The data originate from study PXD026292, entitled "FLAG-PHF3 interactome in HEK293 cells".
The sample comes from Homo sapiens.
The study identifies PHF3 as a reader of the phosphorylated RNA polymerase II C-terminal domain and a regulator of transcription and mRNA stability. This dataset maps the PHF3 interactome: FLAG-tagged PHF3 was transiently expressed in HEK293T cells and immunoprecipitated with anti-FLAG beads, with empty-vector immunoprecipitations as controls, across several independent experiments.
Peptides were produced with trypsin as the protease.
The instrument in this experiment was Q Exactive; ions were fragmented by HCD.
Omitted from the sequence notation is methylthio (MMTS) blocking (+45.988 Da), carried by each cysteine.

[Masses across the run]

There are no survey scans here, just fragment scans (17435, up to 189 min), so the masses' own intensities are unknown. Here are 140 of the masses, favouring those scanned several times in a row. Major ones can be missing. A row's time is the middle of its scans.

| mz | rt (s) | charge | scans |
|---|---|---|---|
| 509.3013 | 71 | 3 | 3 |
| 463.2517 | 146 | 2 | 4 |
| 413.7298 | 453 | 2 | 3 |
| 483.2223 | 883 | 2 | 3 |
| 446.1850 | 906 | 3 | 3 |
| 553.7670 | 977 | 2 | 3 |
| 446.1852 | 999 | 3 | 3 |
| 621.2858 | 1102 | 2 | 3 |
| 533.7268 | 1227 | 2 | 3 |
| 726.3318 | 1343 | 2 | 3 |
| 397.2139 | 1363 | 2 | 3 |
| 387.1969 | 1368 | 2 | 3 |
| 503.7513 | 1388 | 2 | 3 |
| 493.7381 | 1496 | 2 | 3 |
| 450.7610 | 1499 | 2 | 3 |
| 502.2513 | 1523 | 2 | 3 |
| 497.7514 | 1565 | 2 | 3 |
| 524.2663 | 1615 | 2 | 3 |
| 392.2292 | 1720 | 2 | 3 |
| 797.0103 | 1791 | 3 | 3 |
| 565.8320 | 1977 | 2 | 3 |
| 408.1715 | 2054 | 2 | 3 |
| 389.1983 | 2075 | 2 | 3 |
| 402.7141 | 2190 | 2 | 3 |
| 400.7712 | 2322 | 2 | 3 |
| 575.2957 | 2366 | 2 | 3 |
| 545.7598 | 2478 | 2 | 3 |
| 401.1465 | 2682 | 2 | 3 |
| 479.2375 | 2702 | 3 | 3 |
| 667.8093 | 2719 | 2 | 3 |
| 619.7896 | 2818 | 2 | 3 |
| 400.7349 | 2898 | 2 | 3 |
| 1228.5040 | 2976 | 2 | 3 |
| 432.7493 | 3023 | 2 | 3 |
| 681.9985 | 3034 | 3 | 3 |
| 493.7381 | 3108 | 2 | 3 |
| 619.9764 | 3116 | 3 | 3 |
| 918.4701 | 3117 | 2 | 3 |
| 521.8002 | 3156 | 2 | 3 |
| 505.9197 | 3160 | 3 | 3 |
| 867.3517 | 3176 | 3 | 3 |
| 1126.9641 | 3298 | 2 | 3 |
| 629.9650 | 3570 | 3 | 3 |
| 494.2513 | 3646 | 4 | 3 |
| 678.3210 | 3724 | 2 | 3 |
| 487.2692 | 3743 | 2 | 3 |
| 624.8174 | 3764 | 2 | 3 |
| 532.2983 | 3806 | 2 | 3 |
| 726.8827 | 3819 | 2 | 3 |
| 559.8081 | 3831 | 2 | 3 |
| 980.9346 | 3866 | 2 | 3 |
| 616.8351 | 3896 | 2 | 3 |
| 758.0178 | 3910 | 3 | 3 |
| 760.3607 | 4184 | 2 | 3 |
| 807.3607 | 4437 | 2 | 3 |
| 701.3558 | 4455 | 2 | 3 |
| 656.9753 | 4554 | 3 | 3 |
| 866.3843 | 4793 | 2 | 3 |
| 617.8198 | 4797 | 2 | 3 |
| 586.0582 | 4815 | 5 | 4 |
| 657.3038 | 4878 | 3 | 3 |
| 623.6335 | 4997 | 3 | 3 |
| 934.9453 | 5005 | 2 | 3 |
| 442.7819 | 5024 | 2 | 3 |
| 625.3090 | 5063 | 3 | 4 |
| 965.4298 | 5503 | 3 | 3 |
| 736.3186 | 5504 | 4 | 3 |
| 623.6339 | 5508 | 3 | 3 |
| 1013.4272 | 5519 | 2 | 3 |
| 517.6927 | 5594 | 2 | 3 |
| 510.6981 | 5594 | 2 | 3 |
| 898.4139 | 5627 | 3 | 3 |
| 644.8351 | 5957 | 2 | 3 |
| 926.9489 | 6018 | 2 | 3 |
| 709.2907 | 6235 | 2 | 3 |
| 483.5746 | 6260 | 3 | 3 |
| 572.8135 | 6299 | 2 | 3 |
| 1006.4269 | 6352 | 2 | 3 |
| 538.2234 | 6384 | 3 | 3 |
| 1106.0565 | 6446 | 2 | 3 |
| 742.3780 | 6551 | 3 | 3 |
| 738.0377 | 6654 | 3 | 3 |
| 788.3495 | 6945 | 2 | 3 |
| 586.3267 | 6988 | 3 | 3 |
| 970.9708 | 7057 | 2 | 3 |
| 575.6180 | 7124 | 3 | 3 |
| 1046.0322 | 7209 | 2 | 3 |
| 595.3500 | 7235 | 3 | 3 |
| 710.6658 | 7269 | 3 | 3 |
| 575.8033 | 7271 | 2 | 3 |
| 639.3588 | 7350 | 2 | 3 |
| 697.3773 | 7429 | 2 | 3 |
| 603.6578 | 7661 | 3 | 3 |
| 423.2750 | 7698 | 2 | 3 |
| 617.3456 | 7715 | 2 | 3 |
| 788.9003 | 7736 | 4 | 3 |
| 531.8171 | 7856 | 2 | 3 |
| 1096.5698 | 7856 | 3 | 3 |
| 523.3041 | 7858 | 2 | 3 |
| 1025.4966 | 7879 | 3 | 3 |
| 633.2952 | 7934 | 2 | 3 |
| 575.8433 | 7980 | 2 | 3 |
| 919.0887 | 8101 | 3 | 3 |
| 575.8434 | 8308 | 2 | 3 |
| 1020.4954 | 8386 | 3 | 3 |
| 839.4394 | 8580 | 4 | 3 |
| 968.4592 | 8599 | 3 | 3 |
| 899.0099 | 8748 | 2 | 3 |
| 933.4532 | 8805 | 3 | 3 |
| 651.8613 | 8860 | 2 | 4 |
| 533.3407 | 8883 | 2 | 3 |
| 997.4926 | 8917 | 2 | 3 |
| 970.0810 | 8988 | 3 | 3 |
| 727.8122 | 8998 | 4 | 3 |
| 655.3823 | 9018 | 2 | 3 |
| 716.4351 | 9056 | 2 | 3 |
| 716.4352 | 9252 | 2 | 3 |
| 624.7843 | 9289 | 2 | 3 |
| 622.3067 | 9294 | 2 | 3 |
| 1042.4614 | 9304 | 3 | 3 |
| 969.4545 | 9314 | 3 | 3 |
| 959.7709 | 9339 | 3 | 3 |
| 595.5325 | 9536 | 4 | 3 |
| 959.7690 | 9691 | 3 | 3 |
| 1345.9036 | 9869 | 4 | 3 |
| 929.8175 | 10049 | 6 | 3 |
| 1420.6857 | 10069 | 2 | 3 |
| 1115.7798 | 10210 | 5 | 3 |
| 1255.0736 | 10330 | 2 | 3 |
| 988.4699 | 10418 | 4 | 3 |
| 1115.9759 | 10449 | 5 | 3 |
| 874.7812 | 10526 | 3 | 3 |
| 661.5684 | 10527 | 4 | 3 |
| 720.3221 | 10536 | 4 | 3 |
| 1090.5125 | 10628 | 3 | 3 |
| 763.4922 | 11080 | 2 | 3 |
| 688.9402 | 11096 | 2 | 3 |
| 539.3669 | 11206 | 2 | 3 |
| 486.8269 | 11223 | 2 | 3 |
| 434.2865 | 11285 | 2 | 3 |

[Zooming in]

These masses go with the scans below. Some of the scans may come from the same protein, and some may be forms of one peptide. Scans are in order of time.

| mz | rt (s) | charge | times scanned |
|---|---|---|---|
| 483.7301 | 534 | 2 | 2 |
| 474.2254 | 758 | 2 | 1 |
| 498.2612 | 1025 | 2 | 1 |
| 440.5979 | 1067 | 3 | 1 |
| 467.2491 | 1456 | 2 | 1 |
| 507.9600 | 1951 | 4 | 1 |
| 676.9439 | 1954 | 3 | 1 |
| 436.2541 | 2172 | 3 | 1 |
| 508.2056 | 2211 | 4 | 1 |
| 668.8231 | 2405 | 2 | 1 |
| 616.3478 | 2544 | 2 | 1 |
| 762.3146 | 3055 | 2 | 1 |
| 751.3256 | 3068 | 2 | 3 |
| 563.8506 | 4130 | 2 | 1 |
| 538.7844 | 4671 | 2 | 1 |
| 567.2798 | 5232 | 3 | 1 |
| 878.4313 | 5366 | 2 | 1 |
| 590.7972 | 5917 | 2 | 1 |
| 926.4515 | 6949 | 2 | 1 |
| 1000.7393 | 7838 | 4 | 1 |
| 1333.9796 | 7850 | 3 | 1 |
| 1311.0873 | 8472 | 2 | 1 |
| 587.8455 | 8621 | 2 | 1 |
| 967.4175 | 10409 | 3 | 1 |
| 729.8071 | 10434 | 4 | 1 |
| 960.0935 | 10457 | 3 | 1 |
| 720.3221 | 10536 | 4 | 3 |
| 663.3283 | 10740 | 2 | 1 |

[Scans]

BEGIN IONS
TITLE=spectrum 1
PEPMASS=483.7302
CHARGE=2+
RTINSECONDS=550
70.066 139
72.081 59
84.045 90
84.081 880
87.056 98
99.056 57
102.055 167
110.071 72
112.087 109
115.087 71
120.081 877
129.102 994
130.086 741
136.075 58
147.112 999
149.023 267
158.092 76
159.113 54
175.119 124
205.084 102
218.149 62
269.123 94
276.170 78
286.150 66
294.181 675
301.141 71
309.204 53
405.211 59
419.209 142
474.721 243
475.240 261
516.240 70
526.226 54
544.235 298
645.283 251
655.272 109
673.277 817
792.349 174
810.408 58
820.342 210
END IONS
Plausible peptides:
1. EREEEFK, 0.99
From: Bcl-2-associated transcription factor 1 (BCLAF1, Q9NYF8)
What each peak is:
147.112  y1
129.102  y1-H2O
84.081  imm. K-NH3
120.081  imm. F
673.277  b5
130.086  y1-NH3
294.181  y2
544.235  b4
645.283  a5
474.721  precursor-H2O++
820.342  b6
792.349  a6
102.055  a1
419.209  y6++
655.272  b5-H2O
112.087  imm. R-NH3
269.123  b2-NH3
84.045  imm. E-H2O
276.170  y2-H2O
516.240  a4
286.150  b2
405.211  y3-H2O
526.226  b4-H2O

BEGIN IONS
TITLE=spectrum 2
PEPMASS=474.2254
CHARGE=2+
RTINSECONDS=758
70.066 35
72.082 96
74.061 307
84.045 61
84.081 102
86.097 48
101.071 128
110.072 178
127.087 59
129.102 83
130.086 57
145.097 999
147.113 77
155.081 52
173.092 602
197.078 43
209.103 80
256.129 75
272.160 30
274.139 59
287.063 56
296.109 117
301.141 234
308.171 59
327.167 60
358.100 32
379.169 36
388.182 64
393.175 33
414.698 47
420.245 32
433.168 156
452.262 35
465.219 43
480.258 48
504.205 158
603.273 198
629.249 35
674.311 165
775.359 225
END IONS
Plausible peptides:
1. TATAVAHCK, 0.99
From: Small ribosomal subunit protein uS9 (RPS16, P62249)
What each peak is:
145.097  a2
173.092  b2
74.061  a1
775.359  y7
603.273  y5
110.072  imm. H
674.311  y6
504.205  y4
433.168  y3
296.109  y2
84.081  imm. K-NH3
72.082  imm. V
129.102  y1-H2O
209.103  internal AH
147.113  y1
256.129  b3-H2O
388.182  y7++
327.167  b4-H2O
274.139  b3
308.171  internal VAH
130.086  y1-NH3
287.063  internal HC
155.081  b2-H2O
414.698  y8-H2O++
465.219  precursor-H2O++
358.100  internal AHC
272.160  internal TAV

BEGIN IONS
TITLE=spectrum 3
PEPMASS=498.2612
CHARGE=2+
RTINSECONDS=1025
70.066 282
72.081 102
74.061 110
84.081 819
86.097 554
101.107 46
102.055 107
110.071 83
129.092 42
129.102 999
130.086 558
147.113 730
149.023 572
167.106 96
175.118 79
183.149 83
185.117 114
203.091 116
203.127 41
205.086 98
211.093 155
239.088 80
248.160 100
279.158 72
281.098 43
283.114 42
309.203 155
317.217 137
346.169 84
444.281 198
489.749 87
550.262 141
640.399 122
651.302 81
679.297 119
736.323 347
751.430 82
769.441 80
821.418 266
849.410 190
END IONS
Plausible peptides:
1. RTYEEGLK, 0.98
From: Stress-induced-phosphoprotein 1 (STIP1, P31948)
What each peak is:
129.102  y1-H2O
84.081  imm. K-NH3
147.113  y1
130.086  y1-NH3
86.097  imm. L/I
736.323  b6
821.418  a7
849.410  b7
550.262  b4
317.217  y3
679.297  b5
74.061  imm. T
102.055  imm. E
489.749  precursor-NH3++
101.107  imm. K

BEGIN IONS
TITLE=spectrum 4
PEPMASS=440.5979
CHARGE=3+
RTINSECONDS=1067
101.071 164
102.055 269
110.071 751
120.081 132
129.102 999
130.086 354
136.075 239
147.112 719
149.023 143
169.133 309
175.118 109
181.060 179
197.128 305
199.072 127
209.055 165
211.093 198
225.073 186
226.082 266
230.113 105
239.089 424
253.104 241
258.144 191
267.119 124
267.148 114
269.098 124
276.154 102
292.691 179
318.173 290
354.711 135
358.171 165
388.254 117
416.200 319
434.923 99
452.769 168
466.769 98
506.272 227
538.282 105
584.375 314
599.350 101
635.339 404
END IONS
Plausible peptides:
1. KTQQLHPVLQK, 0.75
From: Nuclear speckle splicing regulatory protein 1 (NSRP1, Q9H0G5), if the peptide is right
What each peak is:
129.102  y1-H2O
110.071  imm. H
147.112  y1
130.086  y1-NH3
584.375  y5
258.144  y2-NH3
292.691  y5++
358.171  internal TQQ
101.071  imm. Q
388.254  y3
599.350  b5
434.923  precursor-NH3+++
466.769  b8++

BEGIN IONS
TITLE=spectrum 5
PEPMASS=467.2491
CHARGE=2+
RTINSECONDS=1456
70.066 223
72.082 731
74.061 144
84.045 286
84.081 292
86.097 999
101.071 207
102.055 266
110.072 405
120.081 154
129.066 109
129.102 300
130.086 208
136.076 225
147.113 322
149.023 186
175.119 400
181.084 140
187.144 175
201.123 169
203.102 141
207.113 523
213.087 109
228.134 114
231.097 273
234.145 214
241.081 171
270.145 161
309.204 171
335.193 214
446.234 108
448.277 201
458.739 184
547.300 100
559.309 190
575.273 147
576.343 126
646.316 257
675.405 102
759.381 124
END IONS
Plausible peptides:
1. EEVQLTSK, 0.99
From: Stalled ribosome sensor GCN1 (GCN1, Q92616)
What each peak is:
86.097  imm. L/I
72.082  imm. V
147.113  y1
129.102  y1-H2O
84.081  imm. K-NH3
84.045  imm. E-H2O
231.097  a2
102.055  a1
335.193  y3
234.145  y2
130.086  y1-NH3
101.071  imm. Q
448.277  y4
559.309  y5-NH3
458.739  precursor-NH3++
241.081  b2-H2O
74.061  imm. T
228.134  internal VQ
675.405  y6

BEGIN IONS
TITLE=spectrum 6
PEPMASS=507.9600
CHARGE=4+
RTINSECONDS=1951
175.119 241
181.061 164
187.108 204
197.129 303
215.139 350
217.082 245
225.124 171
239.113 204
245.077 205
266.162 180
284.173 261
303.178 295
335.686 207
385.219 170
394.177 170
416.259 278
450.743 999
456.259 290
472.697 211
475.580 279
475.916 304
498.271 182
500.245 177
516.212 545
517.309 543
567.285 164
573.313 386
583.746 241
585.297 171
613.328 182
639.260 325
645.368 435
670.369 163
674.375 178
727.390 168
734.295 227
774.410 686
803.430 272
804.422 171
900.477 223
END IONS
Plausible peptides:
1. DEYERHNSYTCEATHK, 0.99
What each peak is:
516.212  b8++
639.260  b10-H2O++
456.259  y4
284.173  y2
217.082  a2
734.295  y6
472.697  b7++
245.077  b2
266.162  y2-H2O
585.297  y5
385.219  y3
567.285  y5-H2O

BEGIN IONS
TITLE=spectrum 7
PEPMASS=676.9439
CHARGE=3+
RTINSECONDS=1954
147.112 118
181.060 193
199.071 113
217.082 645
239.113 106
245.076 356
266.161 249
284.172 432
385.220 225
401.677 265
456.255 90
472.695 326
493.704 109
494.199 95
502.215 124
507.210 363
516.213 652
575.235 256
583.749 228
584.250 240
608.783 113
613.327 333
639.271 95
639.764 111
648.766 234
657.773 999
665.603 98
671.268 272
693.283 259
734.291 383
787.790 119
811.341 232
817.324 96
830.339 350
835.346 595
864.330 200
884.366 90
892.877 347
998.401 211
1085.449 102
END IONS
Same neutral mass as scan 6, at another charge and at about the same time. The peaks in common include that scan's b2, b7++, b8++, y2, y3, y4 and y6.
Plausible peptides:
1. DEYERHNSYTCEATHK, 0.99
What each peak is:
516.213  b8++
217.082  a2
835.346  y7
284.172  y2
734.291  y6
507.210  b8-H2O++
245.076  b2
830.339  b6
892.877  y14++
472.695  b7++
671.268  precursor-NH3+++
693.283  b5
266.161  y2-H2O
811.341  y13++
385.220  y3
998.401  y8
864.330  b14-H2O++
147.112  y1
639.764  b10-NH3++
239.113  internal TH
1085.449  y9
817.324  y7-H2O
639.271  b10-H2O++
884.366  y14-NH3++
456.255  y4

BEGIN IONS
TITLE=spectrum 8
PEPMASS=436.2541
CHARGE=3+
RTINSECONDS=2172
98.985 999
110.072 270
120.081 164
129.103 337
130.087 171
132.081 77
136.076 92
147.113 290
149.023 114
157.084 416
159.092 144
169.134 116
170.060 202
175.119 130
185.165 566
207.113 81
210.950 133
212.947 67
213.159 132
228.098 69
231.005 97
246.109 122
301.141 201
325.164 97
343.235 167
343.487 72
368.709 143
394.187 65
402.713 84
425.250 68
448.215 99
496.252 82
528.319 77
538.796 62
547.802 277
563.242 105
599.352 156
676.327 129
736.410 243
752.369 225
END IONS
Plausible peptides:
1. VLSGTIHAGQPVK, 0.99
From: 116 kDa U5 small nuclear ribonucleoprotein component (EFTUD2, Q15029)
What each peak is:
185.165  a2
129.103  y1-H2O
147.113  y1
547.802  y11++
110.072  imm. H
736.410  y7
130.087  y1-NH3
343.235  y3
599.352  y6
368.709  y7++
213.159  b2
246.109  internal SGT
528.319  y5
228.098  internal SGT-H2O
425.250  y8++
538.796  y11-H2O++

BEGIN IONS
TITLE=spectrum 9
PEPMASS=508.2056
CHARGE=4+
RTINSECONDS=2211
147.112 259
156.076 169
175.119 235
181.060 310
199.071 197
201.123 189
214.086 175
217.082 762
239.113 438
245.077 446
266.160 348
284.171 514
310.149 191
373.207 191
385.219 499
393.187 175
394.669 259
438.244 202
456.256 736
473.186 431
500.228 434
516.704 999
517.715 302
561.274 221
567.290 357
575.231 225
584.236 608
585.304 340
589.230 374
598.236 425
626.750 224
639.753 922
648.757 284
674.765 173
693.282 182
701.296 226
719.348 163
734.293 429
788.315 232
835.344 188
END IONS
Against scan 6, this peptide measures about 0.98 Da heavier. The peaks in common include scan 6's b2, y2, y3, y4, y5 and y6. Shifted by that mass, divided by the ion's charge: scan 6's b7++ to 473.186, b8++ to 516.704.
Plausible peptides:
1. DEYERHN[Deamidated]SYTCEATHK, 0.95
What each peak is:
516.704  b8++
639.753  b10-H2O++
217.082  a2
456.256  y4
284.171  y2
385.219  y3
245.077  b2
239.113  internal TH
473.186  b7++
734.293  y6
598.236  b9++
589.230  b9-H2O++
567.290  y5-H2O
266.160  y2-H2O
585.304  y5
648.757  b10++
147.112  y1
438.244  y4-H2O
310.149  internal ATH
835.344  y7
693.282  b5

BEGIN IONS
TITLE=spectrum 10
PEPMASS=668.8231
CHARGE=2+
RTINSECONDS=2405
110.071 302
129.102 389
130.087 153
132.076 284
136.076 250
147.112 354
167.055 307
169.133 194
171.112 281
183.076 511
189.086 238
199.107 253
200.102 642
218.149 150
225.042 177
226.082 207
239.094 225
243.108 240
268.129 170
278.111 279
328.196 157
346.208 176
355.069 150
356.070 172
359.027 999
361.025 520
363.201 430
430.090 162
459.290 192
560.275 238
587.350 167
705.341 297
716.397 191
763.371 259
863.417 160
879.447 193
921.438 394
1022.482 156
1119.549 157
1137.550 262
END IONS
Plausible peptides:
1. AQEEYEQIQAK, 0.99
From: Thyroid transcription factor 1-associated protein 26 (CCDC59, Q9P031)
What each peak is:
200.102  b2
183.076  b2-NH3
129.102  y1-H2O
147.112  y1
1137.550  y9
136.076  imm. Y
560.275  y9-H2O++
879.447  y7
459.290  y4
716.397  y6
346.208  y3
587.350  y5
328.196  y3-H2O
130.087  y1-NH3
218.149  y2

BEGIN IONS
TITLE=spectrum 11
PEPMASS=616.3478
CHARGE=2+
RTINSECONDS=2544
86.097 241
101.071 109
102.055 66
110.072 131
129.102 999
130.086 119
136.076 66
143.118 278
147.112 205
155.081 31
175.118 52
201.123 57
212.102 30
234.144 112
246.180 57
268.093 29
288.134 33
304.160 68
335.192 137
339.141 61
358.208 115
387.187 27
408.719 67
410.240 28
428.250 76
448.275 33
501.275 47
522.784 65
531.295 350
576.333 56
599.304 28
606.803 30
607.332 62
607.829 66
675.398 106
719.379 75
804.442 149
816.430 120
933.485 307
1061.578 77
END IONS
Relative to scan 5, this peptide measures about 298.20 Da heavier. The peaks in common include that scan's y1, y2, y3, y4 and y6.
Plausible peptides:
1. GIKEEVQLTSK, 0.99
From: Stalled ribosome sensor GCN1 (GCN1, Q92616)
What each peak is:
129.102  y1-H2O
531.295  y9++
933.485  y8
143.118  a2
86.097  imm. L/I
147.112  y1
804.442  y7
335.192  y3
130.086  y1-NH3
234.144  y2
101.071  imm. Q
675.398  y6
1061.578  y9
428.250  b4
102.055  imm. E
607.829  precursor-NH3++
522.784  y9-NH3++
576.333  y5
448.275  y4
410.240  b4-H2O
387.187  internal KEE

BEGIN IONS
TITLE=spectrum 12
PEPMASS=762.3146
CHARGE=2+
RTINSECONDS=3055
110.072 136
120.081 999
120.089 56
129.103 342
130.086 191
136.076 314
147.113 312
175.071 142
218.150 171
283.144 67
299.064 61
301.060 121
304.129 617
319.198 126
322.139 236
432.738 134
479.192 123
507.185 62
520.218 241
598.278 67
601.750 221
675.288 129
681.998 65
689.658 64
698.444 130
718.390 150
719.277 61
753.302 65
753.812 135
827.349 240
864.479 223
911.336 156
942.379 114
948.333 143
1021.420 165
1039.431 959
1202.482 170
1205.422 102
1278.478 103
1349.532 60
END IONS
Plausible peptides:
1. SSFYPDGGDQETAK with a sodium ion in place of a proton (+21.982 Da) (unlocalised), 0.90
From: Bcl-2-associated transcription factor 1 (BCLAF1, Q9NYF8)
What each peak is:
120.081  imm. F
1039.431  y10
304.129  b3-H2O
129.103  y1-H2O
136.076  imm. Y
147.113  y1
520.218  y10++
322.139  b3
601.750  y11++
130.086  y1-NH3
218.150  y2
1202.482  y11
1021.420  y10-H2O
948.333  b9
175.071  b2
753.812  precursor-NH3++
675.288  y12++
319.198  y3
942.379  y9

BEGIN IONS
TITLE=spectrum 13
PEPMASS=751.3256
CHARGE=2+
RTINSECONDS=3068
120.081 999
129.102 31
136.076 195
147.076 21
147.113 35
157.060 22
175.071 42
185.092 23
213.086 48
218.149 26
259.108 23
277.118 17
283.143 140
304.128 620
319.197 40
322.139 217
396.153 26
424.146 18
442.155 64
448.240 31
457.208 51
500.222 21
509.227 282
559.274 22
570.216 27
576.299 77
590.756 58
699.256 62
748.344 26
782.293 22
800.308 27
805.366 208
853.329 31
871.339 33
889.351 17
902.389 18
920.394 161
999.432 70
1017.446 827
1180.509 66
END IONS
Relative to scan 12, the neutral mass is about 21.98 Da lighter. The peaks in common include scan 12's b2, b3, y1, y2 and y3. Shifted by that mass, divided by the ion's charge: scan 12's y9 to 920.394, y10 to 1017.446, y10++ to 509.227, y11 to 1180.509, y11++ to 590.756.
Plausible peptides:
1. SSFYPDGGDQETAK, 0.99
From: Bcl-2-associated transcription factor 1 (BCLAF1, Q9NYF8)
What each peak is:
120.081  imm. F
1017.446  y10
304.128  b3-H2O
509.227  y10++
322.139  b3
805.366  y8
136.076  imm. Y
920.394  y9
576.299  y5
999.432  y10-H2O
1180.509  y11
442.155  internal PDGGD
590.756  y11++
213.086  internal PD
175.071  b2
319.197  y3
147.113  y1
129.102  y1-H2O
448.240  y4
570.216  internal PDGGDQ
748.344  y7
218.149  y2
185.092  internal PD-CO
157.060  b2-H2O
559.274  y5-NH3
147.076  a2
500.222  y10-H2O++
902.389  y9-H2O

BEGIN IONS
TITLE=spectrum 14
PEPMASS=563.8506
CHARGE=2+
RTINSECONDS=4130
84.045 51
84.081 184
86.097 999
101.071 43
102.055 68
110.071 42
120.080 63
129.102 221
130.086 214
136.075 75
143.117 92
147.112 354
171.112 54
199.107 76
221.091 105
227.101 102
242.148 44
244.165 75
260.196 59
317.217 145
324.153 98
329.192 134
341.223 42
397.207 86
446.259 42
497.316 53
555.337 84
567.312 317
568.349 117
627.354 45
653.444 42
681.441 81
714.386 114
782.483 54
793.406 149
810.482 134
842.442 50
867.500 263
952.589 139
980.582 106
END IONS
Plausible peptides:
1. RVLQALEGLK, 0.99
From: Small ribosomal subunit protein eS19 (RPS19, P39019)
What each peak is:
86.097  imm. L/I
147.112  y1
867.500  b8
129.102  y1-H2O
130.086  y1-NH3
84.081  imm. K-NH3
317.217  y3
952.589  y9-H2O
810.482  b7
568.349  b5
980.582  b9
143.117  internal GL-CO
555.337  precursor-NH3++
681.441  b6
102.055  imm. E
260.196  y2
171.112  internal GL
782.483  a7
497.316  b4
84.045  imm. E-H2O
242.148  internal LQ
101.071  imm. Q
653.444  a6
341.223  b6++
446.259  y4

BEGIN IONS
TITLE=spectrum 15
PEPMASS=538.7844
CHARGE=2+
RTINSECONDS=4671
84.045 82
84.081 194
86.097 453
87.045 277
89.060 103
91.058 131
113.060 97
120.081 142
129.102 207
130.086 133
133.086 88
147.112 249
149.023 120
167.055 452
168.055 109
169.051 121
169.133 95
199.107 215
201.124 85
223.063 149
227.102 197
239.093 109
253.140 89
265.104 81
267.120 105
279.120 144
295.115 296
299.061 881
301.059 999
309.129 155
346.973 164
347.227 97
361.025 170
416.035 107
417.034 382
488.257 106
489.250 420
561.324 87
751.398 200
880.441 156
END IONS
Plausible peptides:
1. VPEW[Trp->Kynurenin]VDTVK, 0.90
From: Small ribosomal subunit protein eS19 (RPS19, P39019)
What each peak is:
489.250  y8++
147.112  y1
129.102  y1-H2O
751.398  y6
84.081  imm. K-NH3
880.441  y7
130.086  y1-NH3
347.227  y3
169.133  a2
561.324  y5
84.045  imm. E-H2O

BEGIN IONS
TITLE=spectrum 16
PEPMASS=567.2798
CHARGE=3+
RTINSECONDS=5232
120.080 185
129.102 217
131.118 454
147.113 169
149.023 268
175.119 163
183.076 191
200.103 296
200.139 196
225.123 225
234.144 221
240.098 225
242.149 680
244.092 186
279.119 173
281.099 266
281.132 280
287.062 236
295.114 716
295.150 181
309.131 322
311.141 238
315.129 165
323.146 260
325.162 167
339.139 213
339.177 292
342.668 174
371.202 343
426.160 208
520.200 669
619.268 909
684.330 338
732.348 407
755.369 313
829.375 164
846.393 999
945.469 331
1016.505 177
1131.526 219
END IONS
Plausible peptides:
1. LQAQQDAVNIVCHSK, 0.99
From: 26S proteasome non-ATPase regulatory subunit 4 (PSMD4, P55036)
What each peak is:
846.393  y7
619.268  y5
242.149  b2
520.200  y4
732.348  y6
371.202  y3
684.330  b6
945.469  y8
755.369  b7
200.103  internal QA
287.062  internal CH
225.123  b2-NH3
234.144  y2
1131.526  y10
129.102  y1-H2O
244.092  internal QD
1016.505  y9
147.113  y1
315.129  internal QDA
829.375  y7-NH3

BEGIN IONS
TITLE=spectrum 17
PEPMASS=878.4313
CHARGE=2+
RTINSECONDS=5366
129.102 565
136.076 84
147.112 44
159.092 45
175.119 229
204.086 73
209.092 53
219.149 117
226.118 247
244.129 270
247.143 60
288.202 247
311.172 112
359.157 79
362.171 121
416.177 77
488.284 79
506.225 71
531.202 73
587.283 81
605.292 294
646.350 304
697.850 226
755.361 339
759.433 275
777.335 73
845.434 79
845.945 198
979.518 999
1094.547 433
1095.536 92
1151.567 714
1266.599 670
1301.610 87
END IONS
Plausible peptides:
1. VFDKDGN[Deamidated]GYISAAELR, 0.99
From: Calmodulin-1 (CALM1, P0DP23)
What each peak is:
979.518  y9
1151.567  y11
1266.599  y12
1094.547  y10
755.361  y14++
646.350  y6
605.292  b5
759.433  y7
244.129  internal DK
288.202  y2
175.119  y1
697.850  y13++
362.171  b3
219.149  a2
136.076  imm. Y
587.283  b5-H2O
488.284  y4
359.157  internal DKD
416.177  internal DKDG
777.335  b7
506.225  internal FDKD
247.143  b2

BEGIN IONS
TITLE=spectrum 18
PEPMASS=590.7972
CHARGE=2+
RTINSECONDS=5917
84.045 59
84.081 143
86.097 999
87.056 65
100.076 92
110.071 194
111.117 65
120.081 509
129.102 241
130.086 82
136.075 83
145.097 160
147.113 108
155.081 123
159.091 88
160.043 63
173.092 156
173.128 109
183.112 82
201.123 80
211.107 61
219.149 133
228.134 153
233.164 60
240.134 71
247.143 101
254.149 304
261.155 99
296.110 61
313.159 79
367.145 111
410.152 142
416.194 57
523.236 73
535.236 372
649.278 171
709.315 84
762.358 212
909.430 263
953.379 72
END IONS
Plausible peptides:
1. ATVFLNPAACK, 0.99
From: Acylglycerol kinase, mitochondrial (AGK, Q53H12)
What each peak is:
86.097  imm. L/I
120.081  imm. F
535.236  y5
254.149  b3-H2O
909.430  y8
129.102  y1-H2O
762.358  y7
649.278  y6
145.097  a2
173.092  b2
84.081  imm. K-NH3
219.149  internal VF-CO
155.081  b2-H2O
367.145  y3
173.128  internal TV-CO
147.113  y1
247.143  internal VF
183.112  internal TV-H2O
130.086  y1-NH3
201.123  internal TV
240.134  internal PAA
87.056  imm. N
296.110  y2
Likely interfering peptide: INEDWLCNK (2+), giving b2 228.134, y2 261.155, y3 410.152, y4 523.236, y5 709.315, y7 953.379

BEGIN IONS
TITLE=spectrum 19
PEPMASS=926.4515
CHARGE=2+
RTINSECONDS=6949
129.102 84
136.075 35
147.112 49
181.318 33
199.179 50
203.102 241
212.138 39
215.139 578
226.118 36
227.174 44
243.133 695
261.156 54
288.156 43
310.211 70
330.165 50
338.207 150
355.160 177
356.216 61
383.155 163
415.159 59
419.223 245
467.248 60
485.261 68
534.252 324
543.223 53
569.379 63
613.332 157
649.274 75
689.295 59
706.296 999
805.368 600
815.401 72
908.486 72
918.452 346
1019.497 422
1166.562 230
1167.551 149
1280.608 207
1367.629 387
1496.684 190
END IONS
Plausible peptides:
1. ELLESNFTLVGDDGTNK, 0.99
From: PAT complex subunit CCDC47 (CCDC47, Q96A33)
What each peak is:
706.296  y7
243.133  b2
805.368  y8
215.139  a2
1019.497  y10
1367.629  y13
918.452  y9
534.252  y5
419.223  y4
1166.562  y11
1280.608  y12
1496.684  y14
338.207  b3-H2O
129.102  y1-H2O
649.274  y6
815.401  b7-H2O
485.261  b4
356.216  b3
467.248  b4-H2O
261.156  y2
330.165  internal LES
199.179  internal LL-CO
147.112  y1
227.174  internal LL

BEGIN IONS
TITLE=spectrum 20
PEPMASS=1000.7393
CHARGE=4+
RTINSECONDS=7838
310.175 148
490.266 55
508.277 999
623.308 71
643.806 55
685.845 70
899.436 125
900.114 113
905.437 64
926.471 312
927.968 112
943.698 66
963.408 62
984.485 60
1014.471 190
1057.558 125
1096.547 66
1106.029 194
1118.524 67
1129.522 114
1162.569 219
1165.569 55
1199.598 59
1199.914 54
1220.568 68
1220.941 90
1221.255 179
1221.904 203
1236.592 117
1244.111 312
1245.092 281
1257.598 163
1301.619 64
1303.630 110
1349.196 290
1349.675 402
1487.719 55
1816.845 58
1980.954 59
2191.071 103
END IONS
Plausible peptides:
1. VLQN[Deamidated]GGDKLETM[Oxidation]PLYLEDDIRPDIKDDIYDPTYK, 0.40
From: Stearoyl-CoA desaturase (SCD, O00767), if the peptide is right
What each peak is:
508.277  y4
1244.111  y20++
926.471  y15++
1162.569  y19++
1106.029  y18++
1014.471  y8
1257.598  y10
310.175  y2
899.436  y7
1129.522  y9
1303.630  b12
623.308  y5
685.845  y11++
1220.568  y31+++
643.806  b12-NH3++
490.266  y4-H2O

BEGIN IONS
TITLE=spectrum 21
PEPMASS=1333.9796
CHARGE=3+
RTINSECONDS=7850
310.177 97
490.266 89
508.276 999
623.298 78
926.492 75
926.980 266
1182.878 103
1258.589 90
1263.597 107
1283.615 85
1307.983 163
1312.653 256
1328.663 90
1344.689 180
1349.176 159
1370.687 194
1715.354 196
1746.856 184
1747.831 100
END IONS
Plausible peptides:
1. VLQN[Deamidated]GGDKLETM[Oxidation]PLYLEDDIRPDIKDDIYDPTYK, 0.55
From: Stearoyl-CoA desaturase (SCD, O00767), if the peptide is right
What each peak is:
508.276  y4
1312.653  precursor-CH4SO+++
1370.687  y11
1746.856  b30++
1349.176  y22++
310.177  y2
490.266  y4-H2O
623.298  y5
926.492  b9

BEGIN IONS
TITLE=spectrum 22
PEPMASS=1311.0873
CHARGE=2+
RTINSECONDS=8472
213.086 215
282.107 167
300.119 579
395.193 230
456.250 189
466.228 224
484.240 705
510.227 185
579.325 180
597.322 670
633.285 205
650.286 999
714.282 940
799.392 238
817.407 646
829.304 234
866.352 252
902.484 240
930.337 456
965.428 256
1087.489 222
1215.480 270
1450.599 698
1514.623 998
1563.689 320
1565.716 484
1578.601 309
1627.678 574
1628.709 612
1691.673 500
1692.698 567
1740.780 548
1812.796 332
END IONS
Plausible peptides:
1. YGLPDSLAILSEM[Oxidation]GEVTDGMM[Dioxidation]DTK, 0.25
2. YGLPDSLAILSEM[Oxidation]GEVTDGM[Dioxidation]MDTK, 0.15
From: PAT complex subunit CCDC47 (CCDC47, Q96A33), if the peptide is right
What each peak is (best match):
714.282  y6
484.240  internal PDSLA
597.322  internal PDSLAI
817.407  b8
300.119  internal PDS
1627.678  y15-CH4SO
1691.673  y15
1578.601  y14
1215.480  y11
799.392  b8-H2O
829.304  y7
633.285  b6
282.107  internal PDS-H2O

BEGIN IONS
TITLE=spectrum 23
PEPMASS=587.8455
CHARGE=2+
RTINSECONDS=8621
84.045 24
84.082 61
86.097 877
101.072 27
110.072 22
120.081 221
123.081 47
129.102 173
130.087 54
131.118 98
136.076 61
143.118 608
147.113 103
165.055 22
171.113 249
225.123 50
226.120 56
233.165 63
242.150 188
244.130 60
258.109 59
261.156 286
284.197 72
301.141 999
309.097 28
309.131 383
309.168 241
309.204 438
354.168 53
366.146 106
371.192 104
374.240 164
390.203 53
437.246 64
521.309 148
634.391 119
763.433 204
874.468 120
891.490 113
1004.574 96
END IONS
Plausible peptides:
1. GILQELFLNK, 0.99
From: Serine/threonine-protein phosphatase 1 regulatory subunit 10 (PPP1R10, Q96QC0)
What each peak is:
86.097  imm. L/I
143.118  a2
261.156  y2
171.113  b2
120.081  imm. F
763.433  y6
242.150  internal LQ
129.102  y1-H2O
374.240  y3
521.309  y4
874.468  y7-NH3
634.391  y5
891.490  y7
371.192  internal LQE
147.113  y1
1004.574  y8
284.197  b3
437.246  y7-H2O++
84.082  imm. K-NH3
244.130  y2-NH3
258.109  internal QE
130.087  y1-NH3
390.203  internal ELF
101.072  imm. Q
84.045  imm. E-H2O

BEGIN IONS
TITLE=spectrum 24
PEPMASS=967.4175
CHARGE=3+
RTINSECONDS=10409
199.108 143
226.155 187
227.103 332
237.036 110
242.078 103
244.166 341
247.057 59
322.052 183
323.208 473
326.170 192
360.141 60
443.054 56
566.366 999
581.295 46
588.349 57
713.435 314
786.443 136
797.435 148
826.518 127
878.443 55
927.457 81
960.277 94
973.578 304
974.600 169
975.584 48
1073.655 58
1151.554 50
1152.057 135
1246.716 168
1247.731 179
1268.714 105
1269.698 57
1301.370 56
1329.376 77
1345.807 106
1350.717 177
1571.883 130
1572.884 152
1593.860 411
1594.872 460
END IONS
Plausible peptides:
1. DCGCKPCICTVPEVSSVFIFPPKPK plus a sodium ion in place of a proton (+21.982 Da), site not determined, 0.40
What each peak is:
566.366  y5
323.208  internal PPK
1594.872  y14 isotope
1593.860  y14
244.166  y2
713.435  y6
973.578  y8
226.155  y2-H2O
322.052  b3
1246.716  y11
797.435  y14++
1152.057  y20++ isotope
826.518  y7
237.036  a2
360.141  internal PCI
247.057  internal PC
1151.554  y20++

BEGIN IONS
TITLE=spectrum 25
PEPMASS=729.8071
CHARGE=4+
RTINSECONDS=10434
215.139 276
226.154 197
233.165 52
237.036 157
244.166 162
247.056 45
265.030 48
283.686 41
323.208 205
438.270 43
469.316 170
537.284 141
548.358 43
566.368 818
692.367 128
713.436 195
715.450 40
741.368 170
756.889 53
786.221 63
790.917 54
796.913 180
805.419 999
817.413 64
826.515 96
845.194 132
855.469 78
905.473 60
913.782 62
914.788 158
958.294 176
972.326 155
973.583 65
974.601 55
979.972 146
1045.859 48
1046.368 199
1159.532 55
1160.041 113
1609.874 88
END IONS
Plausible peptides:
1. DCGCKPCICTVPEVSSVFIFPPKPK + a calcium ion in place of two protons (+37.947 Da) (site open), 0.90
What each peak is:
805.419  y14++
566.368  y5
323.208  internal PPK
226.154  y2-H2O
713.436  y6
796.913  y14-NH3++
958.294  b8
469.316  y4
244.166  y2
237.036  a2
972.326  b17++
979.972  y17++
537.284  y14+++
845.194  b7
1160.041  y20++ isotope
826.515  y7
973.583  y8
786.221  b13++
913.782  b16-H2O++
905.473  y16++
1159.532  y20++
756.889  y13++
1045.859  b18++
265.030  b2
247.056  internal PC
283.686  y5++

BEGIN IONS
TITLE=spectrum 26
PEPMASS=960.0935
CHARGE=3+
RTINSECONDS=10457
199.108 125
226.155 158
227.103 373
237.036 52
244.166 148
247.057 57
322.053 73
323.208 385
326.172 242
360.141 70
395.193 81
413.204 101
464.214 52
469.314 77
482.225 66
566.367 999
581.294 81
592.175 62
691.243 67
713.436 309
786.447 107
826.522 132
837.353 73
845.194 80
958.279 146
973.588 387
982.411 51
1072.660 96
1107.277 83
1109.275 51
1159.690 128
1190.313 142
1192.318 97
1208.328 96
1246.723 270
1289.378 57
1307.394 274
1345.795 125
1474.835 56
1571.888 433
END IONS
Relative to scan 25, this peptide measures about 37.94 Da lighter. The peaks in common include scan 25's b7, b8, y2, y4, y5, y6, y7 and y8. Shifted by that mass, divided by the ion's charge: scan 25's y14++ to 786.447.
Plausible peptides:
1. DCGCKPCICTVPEVSSVFIFPPKPK, 0.99
What each peak is:
566.367  y5
1571.888  y14
973.588  y8
323.208  internal PPK
227.103  internal PE
713.436  y6
1307.394  b11
1246.723  y11
326.172  internal VPE
226.155  y2-H2O
244.166  y2
958.279  b8
1190.313  b10-H2O
826.522  y7
1159.690  y10
199.108  internal PE-CO
1345.795  y12
786.447  y14++
413.204  internal PEVS
1208.328  b10
1072.660  y9
1107.277  b9
845.194  b7
469.314  y4
322.053  b3
360.141  internal PCI
247.057  internal PC
1289.378  b11-H2O
1474.835  y13
237.036  a2

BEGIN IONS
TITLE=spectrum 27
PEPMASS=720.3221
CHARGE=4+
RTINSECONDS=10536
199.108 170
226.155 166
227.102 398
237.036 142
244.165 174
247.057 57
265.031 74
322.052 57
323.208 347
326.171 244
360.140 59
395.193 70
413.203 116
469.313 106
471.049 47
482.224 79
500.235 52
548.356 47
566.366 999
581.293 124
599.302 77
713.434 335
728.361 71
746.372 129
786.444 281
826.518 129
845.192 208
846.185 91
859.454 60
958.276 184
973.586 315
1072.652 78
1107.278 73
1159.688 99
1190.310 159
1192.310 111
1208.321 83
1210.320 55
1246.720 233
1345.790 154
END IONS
Same neutral mass as scan 26, at another charge. Shared peaks include scan 26's y6, y7, y8, y9, y10, y11, y12 and y14++.
Plausible peptides:
1. DCGCKPCICTVPEVSSVFIFPPKPK, 0.99
What each peak is:
566.366  y5
227.102  internal PE
323.208  internal PPK
713.434  y6
973.586  y8
786.444  y14++
326.171  internal VPE
1246.720  y11
845.192  b7
958.276  b8
244.165  y2
199.108  internal PE-CO
226.155  y2-H2O
1190.310  b10-H2O
1345.790  y12
237.036  a2
826.518  y7
413.203  internal PEVS
469.313  y4
1159.688  y10
1208.321  b10
1072.652  y9
599.302  internal PEVSSV
265.031  b2
1107.278  b9
728.361  y19+++
360.140  internal PCI
322.052  b3
247.057  internal PC
500.235  internal PEVSS
471.049  b4

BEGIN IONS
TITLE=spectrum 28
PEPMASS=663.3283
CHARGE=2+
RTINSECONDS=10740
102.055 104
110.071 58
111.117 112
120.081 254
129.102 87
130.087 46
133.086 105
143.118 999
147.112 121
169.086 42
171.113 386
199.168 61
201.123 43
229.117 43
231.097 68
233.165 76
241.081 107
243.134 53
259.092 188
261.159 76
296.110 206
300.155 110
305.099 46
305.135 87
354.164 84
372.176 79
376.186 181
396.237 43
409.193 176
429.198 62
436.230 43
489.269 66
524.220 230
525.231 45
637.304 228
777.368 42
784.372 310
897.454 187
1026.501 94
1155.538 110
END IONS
Plausible peptides:
1. GIEELFLDLCK, 0.99
From: Ras-related protein Rab-21 (RAB21, Q9UL25)
What each peak is:
143.118  a2
171.113  b2
784.372  y6
120.081  imm. F
524.220  y4
637.304  y5
296.110  y2
259.092  internal EE
897.454  y7
376.186  internal FLD
409.193  y3
147.112  y1
1155.538  y9
300.155  b3
241.081  internal EE-H2O
102.055  imm. E
1026.501  y8
129.102  y1-H2O
354.164  internal IEE-H2O
372.176  internal IEE
233.165  internal LF-CO
261.159  internal LF
231.097  internal EE-CO
489.269  internal LFLD
429.198  b4
243.134  internal IE
130.087  y1-NH3
201.123  internal LD-CO
229.117  internal LD

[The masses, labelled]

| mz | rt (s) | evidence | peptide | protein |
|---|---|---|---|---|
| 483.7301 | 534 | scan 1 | EREEEFK | BCLAF1 |
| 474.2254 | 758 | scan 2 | TATAVAHCK | RPS16 |
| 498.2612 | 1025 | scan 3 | RTYEEGLK | STIP1 |
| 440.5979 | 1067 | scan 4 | KTQQLHPVLQK (uncertain) | NSRP1, if the peptide is right |
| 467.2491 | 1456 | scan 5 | EEVQLTSK | GCN1 |
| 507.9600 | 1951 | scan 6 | DEYERHNSYTCEATHK | - |
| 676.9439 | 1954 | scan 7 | DEYERHNSYTCEATHK | - |
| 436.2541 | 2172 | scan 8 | VLSGTIHAGQPVK | EFTUD2 |
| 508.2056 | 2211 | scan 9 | DEYERHN[Deamidated]SYTCEATHK | - |
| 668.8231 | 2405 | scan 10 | AQEEYEQIQAK | CCDC59 |
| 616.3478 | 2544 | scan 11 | GIKEEVQLTSK | GCN1 |
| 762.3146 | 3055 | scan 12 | SSFYPDGGDQETAK and a sodium ion in place of a proton (+21.982 Da), position not fixed by the fragments | BCLAF1 |
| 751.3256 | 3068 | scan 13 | SSFYPDGGDQETAK | BCLAF1 |
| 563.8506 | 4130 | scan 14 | RVLQALEGLK | RPS19 |
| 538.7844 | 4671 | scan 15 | VPEW[Trp->Kynurenin]VDTVK | RPS19 |
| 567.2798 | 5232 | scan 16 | LQAQQDAVNIVCHSK | PSMD4 |
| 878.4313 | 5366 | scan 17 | VFDKDGN[Deamidated]GYISAAELR | CALM1 |
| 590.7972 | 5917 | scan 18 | ATVFLNPAACK | AGK |
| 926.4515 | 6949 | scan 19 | ELLESNFTLVGDDGTNK | CCDC47 |
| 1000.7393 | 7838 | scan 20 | VLQN[Deamidated]GGDKLETM[Oxidation]PLYLEDDIRPDIKDDIYDPTYK (only a guess) | SCD, if the peptide is right |
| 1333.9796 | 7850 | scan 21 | VLQN[Deamidated]GGDKLETM[Oxidation]PLYLEDDIRPDIKDDIYDPTYK (uncertain) | SCD, if the peptide is right |
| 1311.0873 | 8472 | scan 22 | YGLPDSLAILSEM[Oxidation]GEVTDGMM[Dioxidation]DTK (only a guess) | CCDC47, if the peptide is right |
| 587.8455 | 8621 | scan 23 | GILQELFLNK | PPP1R10 |
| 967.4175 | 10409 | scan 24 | DCGCKPCICTVPEVSSVFIFPPKPK and a sodium ion in place of a proton (+21.982 Da), position not fixed by the fragments (only a guess) | - |
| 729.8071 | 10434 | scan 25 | DCGCKPCICTVPEVSSVFIFPPKPK, carrying a calcium ion in place of two protons (+37.947 Da) at an undetermined site | - |
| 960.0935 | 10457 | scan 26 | DCGCKPCICTVPEVSSVFIFPPKPK | - |
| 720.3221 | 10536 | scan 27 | DCGCKPCICTVPEVSSVFIFPPKPK | - |
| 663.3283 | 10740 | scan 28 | GIEELFLDLCK | RAB21 |

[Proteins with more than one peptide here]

- Scans 1, 12 and 13: 2 peptides of Bcl-2-associated transcription factor 1 (BCLAF1, Q9NYF8). These scans cover residues 319-332 and 772-778 of its 920 residues.
- Scans 5 and 11: 2 peptides of Stalled ribosome sensor GCN1 (GCN1, Q92616). These scans cover residues 819-829 of its 2671 residues.
- Scans 14 and 15: 2 peptides of Small ribosomal subunit protein eS19 (RPS19, P39019). These scans cover residues 30-38 and 102-111 of its 145 residues.